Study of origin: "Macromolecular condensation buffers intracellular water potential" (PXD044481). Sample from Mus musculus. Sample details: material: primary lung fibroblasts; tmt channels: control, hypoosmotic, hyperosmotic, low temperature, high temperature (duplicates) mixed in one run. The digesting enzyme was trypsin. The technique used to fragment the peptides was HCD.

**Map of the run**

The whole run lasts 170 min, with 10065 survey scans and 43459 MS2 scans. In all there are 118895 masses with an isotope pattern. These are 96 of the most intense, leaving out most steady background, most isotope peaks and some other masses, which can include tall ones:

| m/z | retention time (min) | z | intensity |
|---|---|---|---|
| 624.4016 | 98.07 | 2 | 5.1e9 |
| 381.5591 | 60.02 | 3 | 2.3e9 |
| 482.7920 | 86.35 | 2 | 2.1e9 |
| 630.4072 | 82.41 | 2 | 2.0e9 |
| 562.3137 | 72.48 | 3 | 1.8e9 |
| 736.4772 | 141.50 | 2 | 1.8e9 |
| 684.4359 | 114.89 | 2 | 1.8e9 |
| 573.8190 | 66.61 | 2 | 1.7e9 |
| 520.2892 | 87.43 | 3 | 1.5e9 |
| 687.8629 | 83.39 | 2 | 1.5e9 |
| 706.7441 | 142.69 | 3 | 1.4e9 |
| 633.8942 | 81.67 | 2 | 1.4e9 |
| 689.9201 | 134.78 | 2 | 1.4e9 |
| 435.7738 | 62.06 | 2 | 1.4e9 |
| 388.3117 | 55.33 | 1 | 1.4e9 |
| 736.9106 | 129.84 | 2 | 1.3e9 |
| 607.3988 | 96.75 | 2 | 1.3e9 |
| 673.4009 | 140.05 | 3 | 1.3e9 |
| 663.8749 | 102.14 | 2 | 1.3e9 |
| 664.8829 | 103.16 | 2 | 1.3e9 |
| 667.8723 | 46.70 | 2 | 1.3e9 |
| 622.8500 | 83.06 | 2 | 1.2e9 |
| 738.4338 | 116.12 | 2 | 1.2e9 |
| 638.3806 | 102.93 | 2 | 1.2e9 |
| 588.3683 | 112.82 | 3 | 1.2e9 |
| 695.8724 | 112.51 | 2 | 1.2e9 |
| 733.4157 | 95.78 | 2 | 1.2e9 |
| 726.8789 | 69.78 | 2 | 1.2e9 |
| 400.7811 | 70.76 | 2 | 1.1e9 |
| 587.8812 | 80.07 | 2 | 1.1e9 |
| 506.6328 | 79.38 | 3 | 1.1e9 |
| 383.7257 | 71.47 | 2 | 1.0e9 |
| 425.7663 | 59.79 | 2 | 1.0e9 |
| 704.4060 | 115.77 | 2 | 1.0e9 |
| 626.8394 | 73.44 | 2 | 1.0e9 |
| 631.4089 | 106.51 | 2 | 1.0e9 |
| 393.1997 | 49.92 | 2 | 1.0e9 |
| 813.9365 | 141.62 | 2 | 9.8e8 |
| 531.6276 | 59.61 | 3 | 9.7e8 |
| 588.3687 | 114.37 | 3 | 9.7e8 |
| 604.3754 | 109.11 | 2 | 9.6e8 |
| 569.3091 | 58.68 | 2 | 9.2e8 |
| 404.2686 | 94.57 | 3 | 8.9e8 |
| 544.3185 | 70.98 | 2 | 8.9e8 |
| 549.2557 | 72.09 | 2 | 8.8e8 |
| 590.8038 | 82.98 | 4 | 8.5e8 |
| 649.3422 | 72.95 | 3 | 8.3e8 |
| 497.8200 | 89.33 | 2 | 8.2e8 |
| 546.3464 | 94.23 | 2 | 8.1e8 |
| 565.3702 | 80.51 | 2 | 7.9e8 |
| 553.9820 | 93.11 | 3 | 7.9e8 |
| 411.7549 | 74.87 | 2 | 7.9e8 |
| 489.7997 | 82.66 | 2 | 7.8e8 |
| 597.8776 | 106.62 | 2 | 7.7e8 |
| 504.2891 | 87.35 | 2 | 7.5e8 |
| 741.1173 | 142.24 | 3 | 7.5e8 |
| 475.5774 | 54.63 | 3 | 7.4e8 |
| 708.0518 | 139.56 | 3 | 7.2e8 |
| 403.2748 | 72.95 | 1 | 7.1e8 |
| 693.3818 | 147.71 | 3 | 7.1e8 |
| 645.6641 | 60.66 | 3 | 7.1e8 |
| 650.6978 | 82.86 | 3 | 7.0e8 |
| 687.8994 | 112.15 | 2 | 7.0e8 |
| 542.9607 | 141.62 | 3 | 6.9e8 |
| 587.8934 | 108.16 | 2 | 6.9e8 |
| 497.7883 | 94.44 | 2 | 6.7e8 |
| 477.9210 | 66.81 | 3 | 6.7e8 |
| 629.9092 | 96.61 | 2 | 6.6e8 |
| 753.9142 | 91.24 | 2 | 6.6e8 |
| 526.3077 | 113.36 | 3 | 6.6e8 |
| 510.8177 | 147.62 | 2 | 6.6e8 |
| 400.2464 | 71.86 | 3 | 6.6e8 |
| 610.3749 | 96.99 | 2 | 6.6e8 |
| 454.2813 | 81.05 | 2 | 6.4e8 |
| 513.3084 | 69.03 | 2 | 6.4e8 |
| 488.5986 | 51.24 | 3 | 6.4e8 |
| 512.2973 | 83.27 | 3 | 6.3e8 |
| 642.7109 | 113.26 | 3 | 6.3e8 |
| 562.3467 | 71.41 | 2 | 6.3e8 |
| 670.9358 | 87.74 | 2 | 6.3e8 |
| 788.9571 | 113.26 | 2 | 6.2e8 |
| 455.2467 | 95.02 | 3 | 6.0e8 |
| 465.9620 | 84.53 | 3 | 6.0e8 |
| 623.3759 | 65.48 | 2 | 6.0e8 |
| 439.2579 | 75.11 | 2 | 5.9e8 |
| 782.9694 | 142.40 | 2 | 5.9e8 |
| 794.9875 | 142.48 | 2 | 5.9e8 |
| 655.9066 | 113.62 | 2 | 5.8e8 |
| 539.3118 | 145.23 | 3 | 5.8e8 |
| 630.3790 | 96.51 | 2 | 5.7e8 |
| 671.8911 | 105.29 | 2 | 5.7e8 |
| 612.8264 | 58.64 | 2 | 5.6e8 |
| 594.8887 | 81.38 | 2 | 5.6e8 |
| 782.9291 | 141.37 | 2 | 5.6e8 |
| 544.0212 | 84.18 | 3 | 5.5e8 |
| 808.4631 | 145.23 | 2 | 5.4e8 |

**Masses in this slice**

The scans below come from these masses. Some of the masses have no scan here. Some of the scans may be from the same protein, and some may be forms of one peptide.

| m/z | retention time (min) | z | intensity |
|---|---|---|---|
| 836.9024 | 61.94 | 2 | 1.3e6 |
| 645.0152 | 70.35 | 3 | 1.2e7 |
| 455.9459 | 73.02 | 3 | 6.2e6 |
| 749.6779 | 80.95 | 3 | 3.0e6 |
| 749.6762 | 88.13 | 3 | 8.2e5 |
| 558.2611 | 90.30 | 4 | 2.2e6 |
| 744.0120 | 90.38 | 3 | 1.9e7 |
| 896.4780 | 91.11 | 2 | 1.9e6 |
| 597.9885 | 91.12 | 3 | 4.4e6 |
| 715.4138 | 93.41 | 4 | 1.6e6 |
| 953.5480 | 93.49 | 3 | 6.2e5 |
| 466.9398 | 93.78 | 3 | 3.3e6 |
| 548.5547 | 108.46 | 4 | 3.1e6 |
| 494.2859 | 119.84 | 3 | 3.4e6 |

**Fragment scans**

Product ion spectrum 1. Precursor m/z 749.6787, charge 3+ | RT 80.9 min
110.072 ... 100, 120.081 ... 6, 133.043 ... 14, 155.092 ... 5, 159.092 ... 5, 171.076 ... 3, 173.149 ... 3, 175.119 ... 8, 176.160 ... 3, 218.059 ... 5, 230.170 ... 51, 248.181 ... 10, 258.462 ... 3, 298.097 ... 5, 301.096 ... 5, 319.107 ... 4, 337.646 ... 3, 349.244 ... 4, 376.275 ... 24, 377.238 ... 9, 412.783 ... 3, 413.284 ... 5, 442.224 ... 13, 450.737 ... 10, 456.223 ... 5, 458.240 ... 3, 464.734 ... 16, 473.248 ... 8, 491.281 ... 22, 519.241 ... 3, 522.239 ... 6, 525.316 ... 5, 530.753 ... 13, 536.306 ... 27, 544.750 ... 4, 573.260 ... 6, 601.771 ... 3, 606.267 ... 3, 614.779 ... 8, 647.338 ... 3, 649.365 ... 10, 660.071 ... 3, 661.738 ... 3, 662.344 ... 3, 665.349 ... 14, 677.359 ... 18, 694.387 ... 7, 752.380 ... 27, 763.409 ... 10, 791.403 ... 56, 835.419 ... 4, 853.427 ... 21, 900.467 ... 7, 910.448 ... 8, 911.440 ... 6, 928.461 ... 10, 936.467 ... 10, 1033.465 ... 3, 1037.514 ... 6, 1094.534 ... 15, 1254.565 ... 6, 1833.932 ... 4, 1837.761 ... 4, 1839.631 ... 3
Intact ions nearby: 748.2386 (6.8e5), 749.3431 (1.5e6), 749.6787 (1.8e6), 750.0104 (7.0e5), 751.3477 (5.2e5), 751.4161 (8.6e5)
Assigned peaks:
  376.275 y1
  536.306 y2
  665.349 y3
  752.380 y4
  853.427 y5
  377.238 b1
  491.281 b2
  677.359 b3
  791.403 b4
  928.461 b5
  464.734 b5++
  544.750 b6++
  573.260 b7++
  647.338 y3-H2O
  835.419 y5-H2O
  936.467 y6-CH4SO
  1037.514 y7-CH4SO
  1094.534 y8-CH4SO
  1254.565 y9-CH4SO
  910.448 b5-H2O
  911.440 b5-NH3
  456.223 b5-NH3++
  614.779 b8-H2O++
  349.244 a1
  649.365 a3
  763.409 a4
  900.467 a5
  218.059 internal C[+57.0215]G
  298.097 internal HC[+57.0215]
  301.096 internal C[+57.0215]GT-H2O
  319.107 internal C[+57.0215]GT
  110.072 imm H
  120.081 imm F
  133.043 imm C(cam)
  159.092 imm W
  230.170 intact tag
Assignment: [+229.1629]-FNWNHC[+57.0215]GTM[+15.9949]TSEC[+57.0215]K[+229.1629] picked at isotope +1 [99%]
Protein: Folate receptor alpha (Folr1, P35846)

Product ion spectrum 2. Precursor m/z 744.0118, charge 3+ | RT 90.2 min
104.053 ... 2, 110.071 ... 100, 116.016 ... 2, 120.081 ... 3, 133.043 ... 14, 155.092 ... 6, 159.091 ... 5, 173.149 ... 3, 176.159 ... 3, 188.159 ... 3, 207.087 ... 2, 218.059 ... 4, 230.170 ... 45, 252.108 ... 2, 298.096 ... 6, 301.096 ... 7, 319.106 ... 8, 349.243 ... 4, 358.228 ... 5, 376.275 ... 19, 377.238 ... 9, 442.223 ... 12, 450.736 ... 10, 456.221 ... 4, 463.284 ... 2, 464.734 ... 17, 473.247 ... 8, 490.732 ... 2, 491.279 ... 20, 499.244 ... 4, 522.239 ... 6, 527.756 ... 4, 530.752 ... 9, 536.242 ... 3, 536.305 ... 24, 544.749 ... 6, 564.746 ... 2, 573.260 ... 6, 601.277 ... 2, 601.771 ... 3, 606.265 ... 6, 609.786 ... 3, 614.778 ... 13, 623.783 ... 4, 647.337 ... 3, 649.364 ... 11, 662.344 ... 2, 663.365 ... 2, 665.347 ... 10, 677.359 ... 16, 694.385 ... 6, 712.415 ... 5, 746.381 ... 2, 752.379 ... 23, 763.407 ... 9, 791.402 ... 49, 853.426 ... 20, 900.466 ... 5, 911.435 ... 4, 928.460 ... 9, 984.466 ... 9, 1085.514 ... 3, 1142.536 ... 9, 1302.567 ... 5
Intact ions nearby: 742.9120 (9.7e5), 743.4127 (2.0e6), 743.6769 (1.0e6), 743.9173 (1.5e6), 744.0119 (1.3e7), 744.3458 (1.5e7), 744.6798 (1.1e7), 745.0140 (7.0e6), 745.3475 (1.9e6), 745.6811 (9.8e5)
Assigned peaks:
  376.275 y1
  536.305 y2
  665.347 y3
  752.379 y4
  853.426 y5
  984.466 y6
  1085.514 y7
  1142.536 y8
  1302.567 y9
  377.238 b1
  491.279 b2
  677.359 b3
  791.402 b4
  928.460 b5
  464.734 b5++
  544.749 b6++
  573.260 b7++
  623.783 b8++
  647.337 y3-H2O
  911.435 b5-NH3
  456.221 b5-NH3++
  564.746 b7-NH3++
  614.778 b8-H2O++
  349.243 a1
  463.284 a2
  649.364 a3
  763.407 a4
  900.466 a5
  218.059 internal C[+57.0215]G
  252.108 internal NH
  298.096 internal HC[+57.0215]
  301.096 internal C[+57.0215]GT-H2O
  319.106 internal C[+57.0215]GT
  104.053 imm M
  110.071 imm H
  120.081 imm F
  133.043 imm C(cam)
  159.091 imm W
  230.170 intact tag
Assignment: [+229.1629]-FNWNHC[+57.0215]GTMTSEC[+57.0215]K[+229.1629] [99%]
Protein: Folate receptor alpha (Folr1, P35846)

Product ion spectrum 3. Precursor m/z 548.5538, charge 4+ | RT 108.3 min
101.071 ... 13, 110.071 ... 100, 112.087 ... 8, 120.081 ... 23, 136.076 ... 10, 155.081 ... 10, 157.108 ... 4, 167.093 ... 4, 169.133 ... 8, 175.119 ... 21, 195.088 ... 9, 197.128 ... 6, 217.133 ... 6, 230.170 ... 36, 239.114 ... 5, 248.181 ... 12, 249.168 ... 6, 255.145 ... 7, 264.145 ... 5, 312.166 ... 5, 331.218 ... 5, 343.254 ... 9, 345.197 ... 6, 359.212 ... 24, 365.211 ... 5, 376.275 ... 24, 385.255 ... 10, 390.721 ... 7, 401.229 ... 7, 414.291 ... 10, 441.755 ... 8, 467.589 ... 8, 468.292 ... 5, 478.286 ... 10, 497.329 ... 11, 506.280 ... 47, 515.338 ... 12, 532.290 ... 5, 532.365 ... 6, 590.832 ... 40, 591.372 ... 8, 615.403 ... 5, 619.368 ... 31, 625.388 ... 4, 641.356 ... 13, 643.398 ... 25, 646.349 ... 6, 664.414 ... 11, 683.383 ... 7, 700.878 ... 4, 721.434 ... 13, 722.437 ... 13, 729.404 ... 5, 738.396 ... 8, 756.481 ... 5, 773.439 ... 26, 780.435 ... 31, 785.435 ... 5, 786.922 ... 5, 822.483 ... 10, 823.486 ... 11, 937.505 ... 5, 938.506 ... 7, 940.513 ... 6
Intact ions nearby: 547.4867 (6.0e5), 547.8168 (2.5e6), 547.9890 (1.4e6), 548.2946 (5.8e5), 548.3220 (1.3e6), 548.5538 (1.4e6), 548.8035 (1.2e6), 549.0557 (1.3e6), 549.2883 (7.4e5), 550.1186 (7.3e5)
Assigned peaks:
  175.119 y1
  683.383 y7
  780.435 y8
  390.721 y8++
  590.832 y11++
  641.356 y12++
  738.396 y14++
  786.922 y15++
  359.212 b1
  506.280 b2
  619.368 b3
  773.439 b5
  157.108 y1-H2O
  255.145 y2-NH3
  312.166 y3-NH3
  700.878 y13-H2O++
  331.218 a1
  478.286 a2
  591.372 a3
  155.081 internal PG
  167.093 internal GH-CO
  195.088 internal GH
  239.114 internal HT
  401.229 internal PFR
  110.071 imm H
  112.087 imm R-NH3
  120.081 imm F
  230.170 intact tag
Assignment: [+229.1629]-EFLPGHTPFRPPGSLGPR [99%]
Protein: Transport and Golgi organization protein 1 homolog (Mia3, Q8BI84)

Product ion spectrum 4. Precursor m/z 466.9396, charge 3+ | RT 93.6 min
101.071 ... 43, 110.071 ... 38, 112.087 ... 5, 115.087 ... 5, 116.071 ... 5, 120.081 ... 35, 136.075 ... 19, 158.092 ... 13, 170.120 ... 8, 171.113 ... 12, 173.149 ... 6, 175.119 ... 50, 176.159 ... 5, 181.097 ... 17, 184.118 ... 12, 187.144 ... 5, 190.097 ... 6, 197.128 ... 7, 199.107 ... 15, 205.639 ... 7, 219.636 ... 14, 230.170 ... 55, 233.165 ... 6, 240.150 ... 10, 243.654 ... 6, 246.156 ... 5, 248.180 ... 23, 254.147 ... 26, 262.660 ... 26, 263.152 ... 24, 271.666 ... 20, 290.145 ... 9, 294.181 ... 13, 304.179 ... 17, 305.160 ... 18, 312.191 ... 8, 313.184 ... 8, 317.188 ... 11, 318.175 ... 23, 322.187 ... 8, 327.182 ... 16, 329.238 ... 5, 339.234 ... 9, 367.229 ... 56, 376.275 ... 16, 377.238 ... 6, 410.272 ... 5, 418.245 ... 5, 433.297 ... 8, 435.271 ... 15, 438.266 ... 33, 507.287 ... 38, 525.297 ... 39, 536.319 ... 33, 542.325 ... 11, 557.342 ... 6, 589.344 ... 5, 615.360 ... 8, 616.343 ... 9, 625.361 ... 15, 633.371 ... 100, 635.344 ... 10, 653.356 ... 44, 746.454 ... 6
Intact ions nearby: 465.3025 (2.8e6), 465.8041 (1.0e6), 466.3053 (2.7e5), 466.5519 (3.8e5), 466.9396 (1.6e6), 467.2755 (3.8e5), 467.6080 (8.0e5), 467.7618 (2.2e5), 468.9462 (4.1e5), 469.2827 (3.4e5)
Assigned peaks:
  175.119 y1
  322.187 y2
  435.271 y3
  536.319 y4
  633.371 y5
  317.188 y5++
  746.454 y6
  367.229 b1
  184.118 b1++
  438.266 b2
  219.636 b2++
  525.297 b3
  263.152 b3++
  653.356 b4
  327.182 b4++
  158.092 y1-NH3
  304.179 y2-H2O
  305.160 y2-NH3
  418.245 y3-NH3
  615.360 y5-H2O
  616.343 y5-NH3
  507.287 b3-H2O
  254.147 b3-H2O++
  635.344 b4-H2O
  318.175 b4-H2O++
  339.234 a1
  410.272 a2
  625.361 a4
  171.113 internal PT-CO
  181.097 internal PT-H2O
  199.107 internal PT
  294.181 internal LPT-H2O
  312.191 internal LPT
  101.071 imm Q
  110.071 imm H
  112.087 imm R-NH3
  120.081 imm F
  230.170 intact tag
Assignment: [+229.1629]-HASQLPTLFR [99%]
Protein: Proline-, glutamic acid- and leucine-rich protein 1 (Pelp1, Q9DBD5)

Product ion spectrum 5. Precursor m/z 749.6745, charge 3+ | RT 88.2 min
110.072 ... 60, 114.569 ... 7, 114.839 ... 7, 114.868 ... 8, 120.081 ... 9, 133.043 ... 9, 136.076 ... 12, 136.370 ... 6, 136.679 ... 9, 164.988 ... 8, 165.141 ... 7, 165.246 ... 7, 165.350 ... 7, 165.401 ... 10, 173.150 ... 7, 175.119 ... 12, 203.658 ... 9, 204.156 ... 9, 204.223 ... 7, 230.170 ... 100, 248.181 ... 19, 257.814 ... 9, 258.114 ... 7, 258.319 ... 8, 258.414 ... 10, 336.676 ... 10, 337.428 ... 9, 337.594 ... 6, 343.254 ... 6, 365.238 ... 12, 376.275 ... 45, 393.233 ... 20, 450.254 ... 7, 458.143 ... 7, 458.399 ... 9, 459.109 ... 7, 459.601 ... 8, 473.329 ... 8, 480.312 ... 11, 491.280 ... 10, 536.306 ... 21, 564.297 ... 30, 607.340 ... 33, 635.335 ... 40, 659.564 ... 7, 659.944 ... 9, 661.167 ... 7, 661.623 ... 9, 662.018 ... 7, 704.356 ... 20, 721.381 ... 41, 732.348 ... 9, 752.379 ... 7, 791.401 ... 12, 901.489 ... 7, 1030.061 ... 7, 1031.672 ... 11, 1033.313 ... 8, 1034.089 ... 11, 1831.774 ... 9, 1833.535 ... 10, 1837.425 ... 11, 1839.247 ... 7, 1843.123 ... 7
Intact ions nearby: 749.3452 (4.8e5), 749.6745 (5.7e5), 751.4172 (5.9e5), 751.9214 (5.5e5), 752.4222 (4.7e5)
Assigned peaks:
  376.275 y1
  536.306 y2
  752.379 y4
  491.280 b2
  791.401 b4
  110.072 imm H
  120.081 imm F
  133.043 imm C(cam)
  230.170 intact tag
Assignment: [+229.1629]-FNWNHC[+57.0215]GTM[+15.9949]TSEC[+57.0215]K[+229.1629] picked at isotope +1 [50%]
Protein: Folate receptor alpha (Folr1, P35846), if the peptide is right

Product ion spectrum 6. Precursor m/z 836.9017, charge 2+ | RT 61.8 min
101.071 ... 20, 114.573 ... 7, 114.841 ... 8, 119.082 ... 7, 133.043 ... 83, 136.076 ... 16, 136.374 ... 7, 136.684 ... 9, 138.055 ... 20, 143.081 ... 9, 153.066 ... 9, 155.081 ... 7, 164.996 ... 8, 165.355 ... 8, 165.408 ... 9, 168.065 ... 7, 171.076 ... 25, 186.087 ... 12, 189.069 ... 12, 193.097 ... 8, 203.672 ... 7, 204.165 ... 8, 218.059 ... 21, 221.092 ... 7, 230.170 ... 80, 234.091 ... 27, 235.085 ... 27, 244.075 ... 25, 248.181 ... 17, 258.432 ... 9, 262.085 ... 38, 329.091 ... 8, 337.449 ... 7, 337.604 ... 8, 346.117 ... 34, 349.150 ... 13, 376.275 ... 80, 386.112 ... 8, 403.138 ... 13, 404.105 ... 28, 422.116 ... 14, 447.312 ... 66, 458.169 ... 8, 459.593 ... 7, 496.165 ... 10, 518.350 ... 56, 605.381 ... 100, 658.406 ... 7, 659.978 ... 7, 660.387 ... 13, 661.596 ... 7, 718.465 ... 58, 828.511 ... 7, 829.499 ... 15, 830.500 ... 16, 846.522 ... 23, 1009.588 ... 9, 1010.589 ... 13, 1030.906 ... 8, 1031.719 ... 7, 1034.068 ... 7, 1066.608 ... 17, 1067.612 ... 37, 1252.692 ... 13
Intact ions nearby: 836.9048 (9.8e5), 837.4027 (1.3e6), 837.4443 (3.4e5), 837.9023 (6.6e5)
Assigned peaks:
  376.275 y1
  447.312 y2
  518.350 y3
  605.381 y4
  718.465 y5
  846.522 y6
  1009.588 y7
  1066.608 y8
  262.085 b2
  422.116 b3
  828.511 y6-H2O
  829.499 y6-NH3
  244.075 b2-H2O
  404.105 b3-H2O
  133.043 a1
  234.091 a2
  143.081 internal AA
  186.087 internal GQ
  193.097 internal GY-CO
  218.059 internal C[+57.0215]G
  221.092 internal GY
  346.117 internal C[+57.0215]GQ
  349.150 internal QGY
  403.138 internal C[+57.0215]GQG
  101.071 imm Q
  136.076 imm Y
  230.170 intact tag
Assignment: C[+57.0215]TC[+57.0215]GQGYQLSAAK[+229.1629] [99%]
Protein: Latent-transforming growth factor beta-binding protein 1 (Ltbp1, Q8CG19)

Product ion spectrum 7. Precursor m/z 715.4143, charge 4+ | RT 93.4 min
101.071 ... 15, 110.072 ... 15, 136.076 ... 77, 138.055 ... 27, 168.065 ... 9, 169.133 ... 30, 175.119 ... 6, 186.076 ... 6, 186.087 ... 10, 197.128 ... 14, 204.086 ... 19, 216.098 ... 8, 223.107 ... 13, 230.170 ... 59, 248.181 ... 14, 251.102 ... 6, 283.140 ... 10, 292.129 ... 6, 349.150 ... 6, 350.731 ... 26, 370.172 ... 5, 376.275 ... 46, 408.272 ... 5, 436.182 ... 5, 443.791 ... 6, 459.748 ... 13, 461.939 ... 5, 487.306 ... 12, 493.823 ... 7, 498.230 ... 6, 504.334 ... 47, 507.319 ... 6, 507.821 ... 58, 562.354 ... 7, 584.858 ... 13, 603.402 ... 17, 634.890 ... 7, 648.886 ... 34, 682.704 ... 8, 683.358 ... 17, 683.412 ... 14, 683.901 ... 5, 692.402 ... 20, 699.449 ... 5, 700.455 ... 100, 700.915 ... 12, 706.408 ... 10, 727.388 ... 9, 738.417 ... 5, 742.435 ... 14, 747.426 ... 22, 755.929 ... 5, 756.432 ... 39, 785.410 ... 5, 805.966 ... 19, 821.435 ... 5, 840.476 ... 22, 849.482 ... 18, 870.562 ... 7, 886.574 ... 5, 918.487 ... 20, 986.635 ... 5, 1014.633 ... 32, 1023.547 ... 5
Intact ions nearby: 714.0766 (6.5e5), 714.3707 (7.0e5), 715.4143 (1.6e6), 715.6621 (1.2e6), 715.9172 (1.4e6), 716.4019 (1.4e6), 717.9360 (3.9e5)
Assigned peaks:
  376.275 y1
  504.334 y2
  603.402 y3
  700.455 y4
  350.731 y4++
  870.562 y6
  738.417 y11++
  408.272 b3++
  886.574 b4
  443.791 b4++
  1014.633 b5
  507.821 b5++
  584.858 b7++
  648.886 b8++
  692.402 b9++
  756.432 b10++
  805.966 b11++
  849.482 b12++
  1023.547 b15++
  487.306 y2-NH3
  747.426 b10-H2O++
  840.476 b12-H2O++
  986.635 a5
  169.133 internal PV-CO
  186.087 internal GQ
  197.128 internal PV
  216.098 internal QS
  223.107 internal SY-CO
  251.102 internal SY
  283.140 internal QPG
  292.129 internal YQ
  349.150 internal YQG
  370.172 internal PGQS
  436.182 internal SYQG
  498.230 internal PGQSQ
  101.071 imm Q
  136.076 imm Y
  230.170 intact tag
Assignment: [+229.1629]-VK[+229.1629]EAQPGQSQVSYQGLPVQK[+229.1629] [99%]
Protein: Latent-transforming growth factor beta-binding protein 1 (Ltbp1, Q8CG19)

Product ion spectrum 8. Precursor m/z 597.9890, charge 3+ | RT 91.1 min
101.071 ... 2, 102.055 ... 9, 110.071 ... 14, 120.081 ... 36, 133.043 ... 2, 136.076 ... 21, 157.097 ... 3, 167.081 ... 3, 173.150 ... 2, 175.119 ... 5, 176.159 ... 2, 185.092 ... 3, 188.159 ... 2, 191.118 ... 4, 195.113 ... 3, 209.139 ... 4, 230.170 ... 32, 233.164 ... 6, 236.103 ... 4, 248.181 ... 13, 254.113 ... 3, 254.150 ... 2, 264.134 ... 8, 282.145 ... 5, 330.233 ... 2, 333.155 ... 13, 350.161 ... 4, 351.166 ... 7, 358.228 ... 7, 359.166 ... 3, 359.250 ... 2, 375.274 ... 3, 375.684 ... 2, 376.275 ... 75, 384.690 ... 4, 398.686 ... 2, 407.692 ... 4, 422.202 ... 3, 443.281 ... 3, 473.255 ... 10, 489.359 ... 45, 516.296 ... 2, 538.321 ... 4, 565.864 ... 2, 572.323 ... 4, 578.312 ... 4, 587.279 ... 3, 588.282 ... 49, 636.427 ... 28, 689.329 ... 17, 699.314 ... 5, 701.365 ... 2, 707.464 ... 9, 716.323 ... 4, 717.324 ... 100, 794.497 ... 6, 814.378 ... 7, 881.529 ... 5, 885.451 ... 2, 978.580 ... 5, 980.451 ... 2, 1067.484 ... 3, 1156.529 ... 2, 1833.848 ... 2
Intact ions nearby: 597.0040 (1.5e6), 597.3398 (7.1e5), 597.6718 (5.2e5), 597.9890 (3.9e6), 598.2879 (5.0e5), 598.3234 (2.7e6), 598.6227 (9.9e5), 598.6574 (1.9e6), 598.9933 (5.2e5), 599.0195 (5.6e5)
Assigned peaks:
  376.275 y1
  489.359 y2
  636.427 y3
  707.464 y4
  794.497 y5
  881.529 y6
  978.580 y7
  538.321 y8++
  358.228 b1
  473.255 b2
  588.282 b3
  717.324 b4
  814.378 b5
  1156.529 b9
  359.250 y1-NH3
  699.314 b4-H2O
  980.451 b7-H2O
  1067.484 b8-H2O
  330.233 a1
  689.329 a4
  157.097 internal PS-CO
  167.081 internal PS-H2O
  185.092 internal PS
  195.113 internal PP
  264.134 internal PPS-H2O
  282.145 internal PPS
  587.279 internal PPSSAF
  101.071 imm Q
  102.055 imm E
  120.081 imm F
  230.170 intact tag
Assignment: [+229.1629]-QDDEPPSSAFIK[+229.1629] [99%]
Protein: Small ribosomal subunit protein uS15m (Mrps15, Q9DC71)

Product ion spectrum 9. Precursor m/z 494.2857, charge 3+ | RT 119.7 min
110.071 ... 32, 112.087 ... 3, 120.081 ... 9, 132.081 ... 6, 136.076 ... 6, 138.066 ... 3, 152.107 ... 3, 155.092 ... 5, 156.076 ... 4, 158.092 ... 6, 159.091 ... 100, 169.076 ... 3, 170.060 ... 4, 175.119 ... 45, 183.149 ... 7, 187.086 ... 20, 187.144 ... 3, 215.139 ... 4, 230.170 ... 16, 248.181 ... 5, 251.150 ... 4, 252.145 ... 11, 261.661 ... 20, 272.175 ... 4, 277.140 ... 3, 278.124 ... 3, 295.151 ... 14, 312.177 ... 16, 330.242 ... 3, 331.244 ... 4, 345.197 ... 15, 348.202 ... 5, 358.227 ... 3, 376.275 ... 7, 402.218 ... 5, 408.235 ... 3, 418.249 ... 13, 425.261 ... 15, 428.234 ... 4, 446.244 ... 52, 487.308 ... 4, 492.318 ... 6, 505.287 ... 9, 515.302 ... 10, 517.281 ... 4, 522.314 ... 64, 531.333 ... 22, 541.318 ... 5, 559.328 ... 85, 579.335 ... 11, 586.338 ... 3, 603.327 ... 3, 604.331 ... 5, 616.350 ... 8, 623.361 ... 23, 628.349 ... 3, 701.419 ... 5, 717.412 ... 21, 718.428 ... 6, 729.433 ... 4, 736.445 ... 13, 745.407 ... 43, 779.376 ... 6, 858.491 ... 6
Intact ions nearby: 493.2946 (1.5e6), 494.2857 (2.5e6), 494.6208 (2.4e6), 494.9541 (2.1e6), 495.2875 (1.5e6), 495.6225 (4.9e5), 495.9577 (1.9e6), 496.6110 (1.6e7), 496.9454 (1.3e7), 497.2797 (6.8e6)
Assigned peaks:
  175.119 y1
  312.177 y2
  425.261 y3
  522.314 y4
  261.661 y4++
  623.361 y5
  736.445 y6
  345.197 b1
  446.244 b2
  559.328 b3
  745.407 b4
  858.491 b5
  158.092 y1-NH3
  295.151 y2-NH3
  408.235 y3-NH3
  505.287 y4-NH3
  718.428 y6-H2O
  428.234 b2-H2O
  541.318 b3-H2O
  418.249 a2
  531.333 a3
  717.412 a4
  187.144 internal TL-CO
  215.139 internal TL
  251.150 internal LH
  348.202 internal PLH
  110.071 imm H
  112.087 imm R-NH3
  159.091 imm W
  230.170 intact tag
Assignment: [+229.1629]-DTLWLTPLHR [99%]
Protein: Serine/threonine-protein phosphatase 6 regulatory ankyrin repeat subunit C (Ankrd52, Q8BTI7)

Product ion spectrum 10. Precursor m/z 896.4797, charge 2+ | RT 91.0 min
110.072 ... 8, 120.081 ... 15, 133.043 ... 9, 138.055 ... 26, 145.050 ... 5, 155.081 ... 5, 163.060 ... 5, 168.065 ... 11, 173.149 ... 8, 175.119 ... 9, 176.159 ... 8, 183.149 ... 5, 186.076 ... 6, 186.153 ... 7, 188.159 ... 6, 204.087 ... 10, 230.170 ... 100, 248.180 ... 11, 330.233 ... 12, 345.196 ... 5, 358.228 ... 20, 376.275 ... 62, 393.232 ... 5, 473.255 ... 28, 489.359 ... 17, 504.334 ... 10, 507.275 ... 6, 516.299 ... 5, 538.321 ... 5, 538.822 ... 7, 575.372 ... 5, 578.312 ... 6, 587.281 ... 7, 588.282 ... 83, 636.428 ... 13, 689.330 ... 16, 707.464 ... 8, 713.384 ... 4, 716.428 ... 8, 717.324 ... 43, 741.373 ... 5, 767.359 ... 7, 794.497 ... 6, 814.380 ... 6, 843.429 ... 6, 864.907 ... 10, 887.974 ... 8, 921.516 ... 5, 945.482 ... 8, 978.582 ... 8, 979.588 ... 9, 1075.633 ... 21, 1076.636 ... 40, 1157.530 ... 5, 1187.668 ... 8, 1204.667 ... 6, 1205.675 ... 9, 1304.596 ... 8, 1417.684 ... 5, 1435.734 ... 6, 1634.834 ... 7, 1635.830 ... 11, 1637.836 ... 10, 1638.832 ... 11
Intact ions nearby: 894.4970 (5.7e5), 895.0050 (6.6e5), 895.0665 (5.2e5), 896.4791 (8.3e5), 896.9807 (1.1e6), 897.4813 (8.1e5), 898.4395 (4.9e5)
The same neutral mass as scan 8, at another charge and at about the same time. Shared peaks include scan 8's b5, y1, y2, y3, y4, y5, y7 and y8++.
Assigned peaks:
  376.275 y1
  489.359 y2
  636.428 y3
  707.464 y4
  794.497 y5
  978.582 y7
  1075.633 y8
  538.321 y8++
  1204.667 y9
  358.228 b1
  473.255 b2
  588.282 b3
  717.324 b4
  814.380 b5
  330.233 a1
  689.330 a4
  887.974 precursor-NH3++
  587.281 internal PPSSAF
  120.081 imm F
  230.170 intact tag
  979.588 y7 M+1
  1205.675 y9 M+1
Assignment: [+229.1629]-QDDEPPSSAFIK[+229.1629] [99%]
Protein: Small ribosomal subunit protein uS15m (Mrps15, Q9DC71)

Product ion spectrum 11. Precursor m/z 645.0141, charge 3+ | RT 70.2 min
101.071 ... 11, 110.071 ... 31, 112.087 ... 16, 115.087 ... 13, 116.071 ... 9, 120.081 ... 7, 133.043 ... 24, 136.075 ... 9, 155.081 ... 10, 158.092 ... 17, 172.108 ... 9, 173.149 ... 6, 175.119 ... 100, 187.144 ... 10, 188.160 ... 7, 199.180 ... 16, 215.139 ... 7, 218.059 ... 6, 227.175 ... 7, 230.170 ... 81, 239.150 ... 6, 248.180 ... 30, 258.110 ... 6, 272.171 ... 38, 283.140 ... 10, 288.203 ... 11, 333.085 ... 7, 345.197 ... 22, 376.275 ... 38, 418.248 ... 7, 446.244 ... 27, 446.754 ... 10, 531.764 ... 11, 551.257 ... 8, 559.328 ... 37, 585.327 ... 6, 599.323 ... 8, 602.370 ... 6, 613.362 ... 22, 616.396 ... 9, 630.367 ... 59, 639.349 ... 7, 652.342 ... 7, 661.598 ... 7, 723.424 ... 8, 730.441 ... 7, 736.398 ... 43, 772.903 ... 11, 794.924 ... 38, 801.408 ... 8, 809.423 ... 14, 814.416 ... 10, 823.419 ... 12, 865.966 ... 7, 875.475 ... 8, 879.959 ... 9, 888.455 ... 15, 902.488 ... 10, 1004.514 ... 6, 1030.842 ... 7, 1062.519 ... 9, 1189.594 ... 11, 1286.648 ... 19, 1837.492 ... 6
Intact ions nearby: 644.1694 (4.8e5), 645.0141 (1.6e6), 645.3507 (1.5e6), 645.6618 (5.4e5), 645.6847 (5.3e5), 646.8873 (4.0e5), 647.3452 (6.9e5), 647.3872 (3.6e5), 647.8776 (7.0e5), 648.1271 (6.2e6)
Assigned peaks:
  175.119 y1
  288.203 y2
  639.349 y5
  736.398 y6
  446.754 y7++
  652.342 y11++
  794.924 y14++
  345.197 b1
  446.244 b2
  559.328 b3
  630.367 b4
  599.323 b9++
  772.903 b12++
  823.419 b13++
  879.959 b14++
  158.092 y1-NH3
  875.475 y7-NH3
  1004.514 y8-NH3
  1189.594 y10-NH3
  1286.648 y11-NH3
  814.416 b13-H2O++
  418.248 a2
  602.370 a4
  155.081 internal PG
  187.144 internal TL-CO
  215.139 internal TL
  258.110 internal QE
  283.140 internal PGQ
  101.071 imm Q
  112.087 imm R-NH3
  136.075 imm Y
  230.170 intact tag
Assignment: [+229.1629]-DTLAPGQERPYSTIR [99%]
Protein: Proline-, glutamic acid- and leucine-rich protein 1 (Pelp1, Q9DBD5)

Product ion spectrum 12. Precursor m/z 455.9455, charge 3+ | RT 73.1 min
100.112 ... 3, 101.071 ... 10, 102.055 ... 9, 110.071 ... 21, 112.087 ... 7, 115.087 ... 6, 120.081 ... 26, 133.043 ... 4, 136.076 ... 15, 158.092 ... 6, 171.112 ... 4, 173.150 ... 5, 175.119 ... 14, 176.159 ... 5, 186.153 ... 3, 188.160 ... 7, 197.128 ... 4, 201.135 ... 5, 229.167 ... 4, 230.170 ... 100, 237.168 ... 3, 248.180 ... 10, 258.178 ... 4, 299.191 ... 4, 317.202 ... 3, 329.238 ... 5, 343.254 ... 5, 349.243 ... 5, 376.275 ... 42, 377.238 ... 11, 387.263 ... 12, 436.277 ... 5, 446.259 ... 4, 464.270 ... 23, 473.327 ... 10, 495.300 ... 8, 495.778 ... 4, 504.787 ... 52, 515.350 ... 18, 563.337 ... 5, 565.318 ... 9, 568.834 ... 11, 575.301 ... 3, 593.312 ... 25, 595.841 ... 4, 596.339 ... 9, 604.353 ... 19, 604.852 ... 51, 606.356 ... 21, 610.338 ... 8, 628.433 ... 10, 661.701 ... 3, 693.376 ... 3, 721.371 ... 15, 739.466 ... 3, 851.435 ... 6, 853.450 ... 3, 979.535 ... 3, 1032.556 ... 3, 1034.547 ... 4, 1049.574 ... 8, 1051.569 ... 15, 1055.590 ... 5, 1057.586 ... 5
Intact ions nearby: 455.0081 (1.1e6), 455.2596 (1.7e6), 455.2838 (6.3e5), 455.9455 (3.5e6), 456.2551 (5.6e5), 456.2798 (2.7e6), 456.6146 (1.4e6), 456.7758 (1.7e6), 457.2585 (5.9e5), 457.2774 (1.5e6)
Assigned peaks:
  376.275 y1
  387.263 y4++
  495.300 y6++
  377.238 b1
  464.270 b2
  593.312 b3
  721.371 b4
  495.778 b6++
  515.350 y2-NH3
  258.178 y2-NH3++
  628.433 y3-NH3
  446.259 b2-H2O
  575.301 b3-H2O
  349.243 a1
  436.277 a2
  565.318 a3
  693.376 a4
  101.071 imm Q
  102.055 imm E
  112.087 imm R-NH3
  120.081 imm F
  230.170 intact tag
Assignment: [+229.1629]-FSEQLRK[+229.1629] [95%]
Protein: Latent-transforming growth factor beta-binding protein 1 (Ltbp1, Q8CG19)

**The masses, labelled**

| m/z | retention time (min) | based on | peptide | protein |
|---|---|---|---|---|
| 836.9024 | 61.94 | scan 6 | C[+57.0215]TC[+57.0215]GQGYQLSAAK[+229.1629] | Ltbp1 |
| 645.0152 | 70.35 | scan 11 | [+229.1629]-DTLAPGQERPYSTIR | Pelp1 |
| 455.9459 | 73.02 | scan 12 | [+229.1629]-FSEQLRK[+229.1629] | Ltbp1 |
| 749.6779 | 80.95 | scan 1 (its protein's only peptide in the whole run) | [+229.1629]-FNWNHC[+57.0215]GTM[+15.9949]TSEC[+57.0215]K[+229.1629] picked at isotope +1 | Folr1 (rests on one peptide) |
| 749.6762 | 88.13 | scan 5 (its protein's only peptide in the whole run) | [+229.1629]-FNWNHC[+57.0215]GTM[+15.9949]TSEC[+57.0215]K[+229.1629] picked at isotope +1 (only a guess) | Folr1, if the peptide is right (rests on one peptide) |
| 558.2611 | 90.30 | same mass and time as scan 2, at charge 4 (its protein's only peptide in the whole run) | [+229.1629]-FNWNHC[+57.0215]GTMTSEC[+57.0215]K[+229.1629] | Folr1 (rests on one peptide) |
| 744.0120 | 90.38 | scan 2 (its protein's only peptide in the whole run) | [+229.1629]-FNWNHC[+57.0215]GTMTSEC[+57.0215]K[+229.1629] | Folr1 (rests on one peptide) |
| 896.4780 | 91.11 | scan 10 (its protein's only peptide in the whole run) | [+229.1629]-QDDEPPSSAFIK[+229.1629] | Mrps15 (rests on one peptide) |
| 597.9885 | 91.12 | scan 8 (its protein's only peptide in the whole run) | [+229.1629]-QDDEPPSSAFIK[+229.1629] | Mrps15 (rests on one peptide) |
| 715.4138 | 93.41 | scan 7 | [+229.1629]-VK[+229.1629]EAQPGQSQVSYQGLPVQK[+229.1629] | Ltbp1 |
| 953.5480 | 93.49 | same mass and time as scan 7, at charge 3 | [+229.1629]-VK[+229.1629]EAQPGQSQVSYQGLPVQK[+229.1629] | Ltbp1 |
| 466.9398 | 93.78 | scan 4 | [+229.1629]-HASQLPTLFR | Pelp1 |
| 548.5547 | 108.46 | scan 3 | [+229.1629]-EFLPGHTPFRPPGSLGPR | Mia3 |
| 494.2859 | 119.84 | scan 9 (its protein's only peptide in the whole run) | [+229.1629]-DTLWLTPLHR | Ankrd52 (rests on one peptide) |

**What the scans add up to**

- Scans 4 and 11: 2 peptides of Proline-, glutamic acid- and leucine-rich protein 1 (Pelp1, Q9DBD5). These scans cover residues 161-170 and 415-429 of its 1123 residues.
- Scans 6, 7 and 12: 3 peptides of Latent-transforming growth factor beta-binding protein 1 (Ltbp1, Q8CG19). These scans cover residues 503-522, 898-904 and 1095-1107 of its 1712 residues.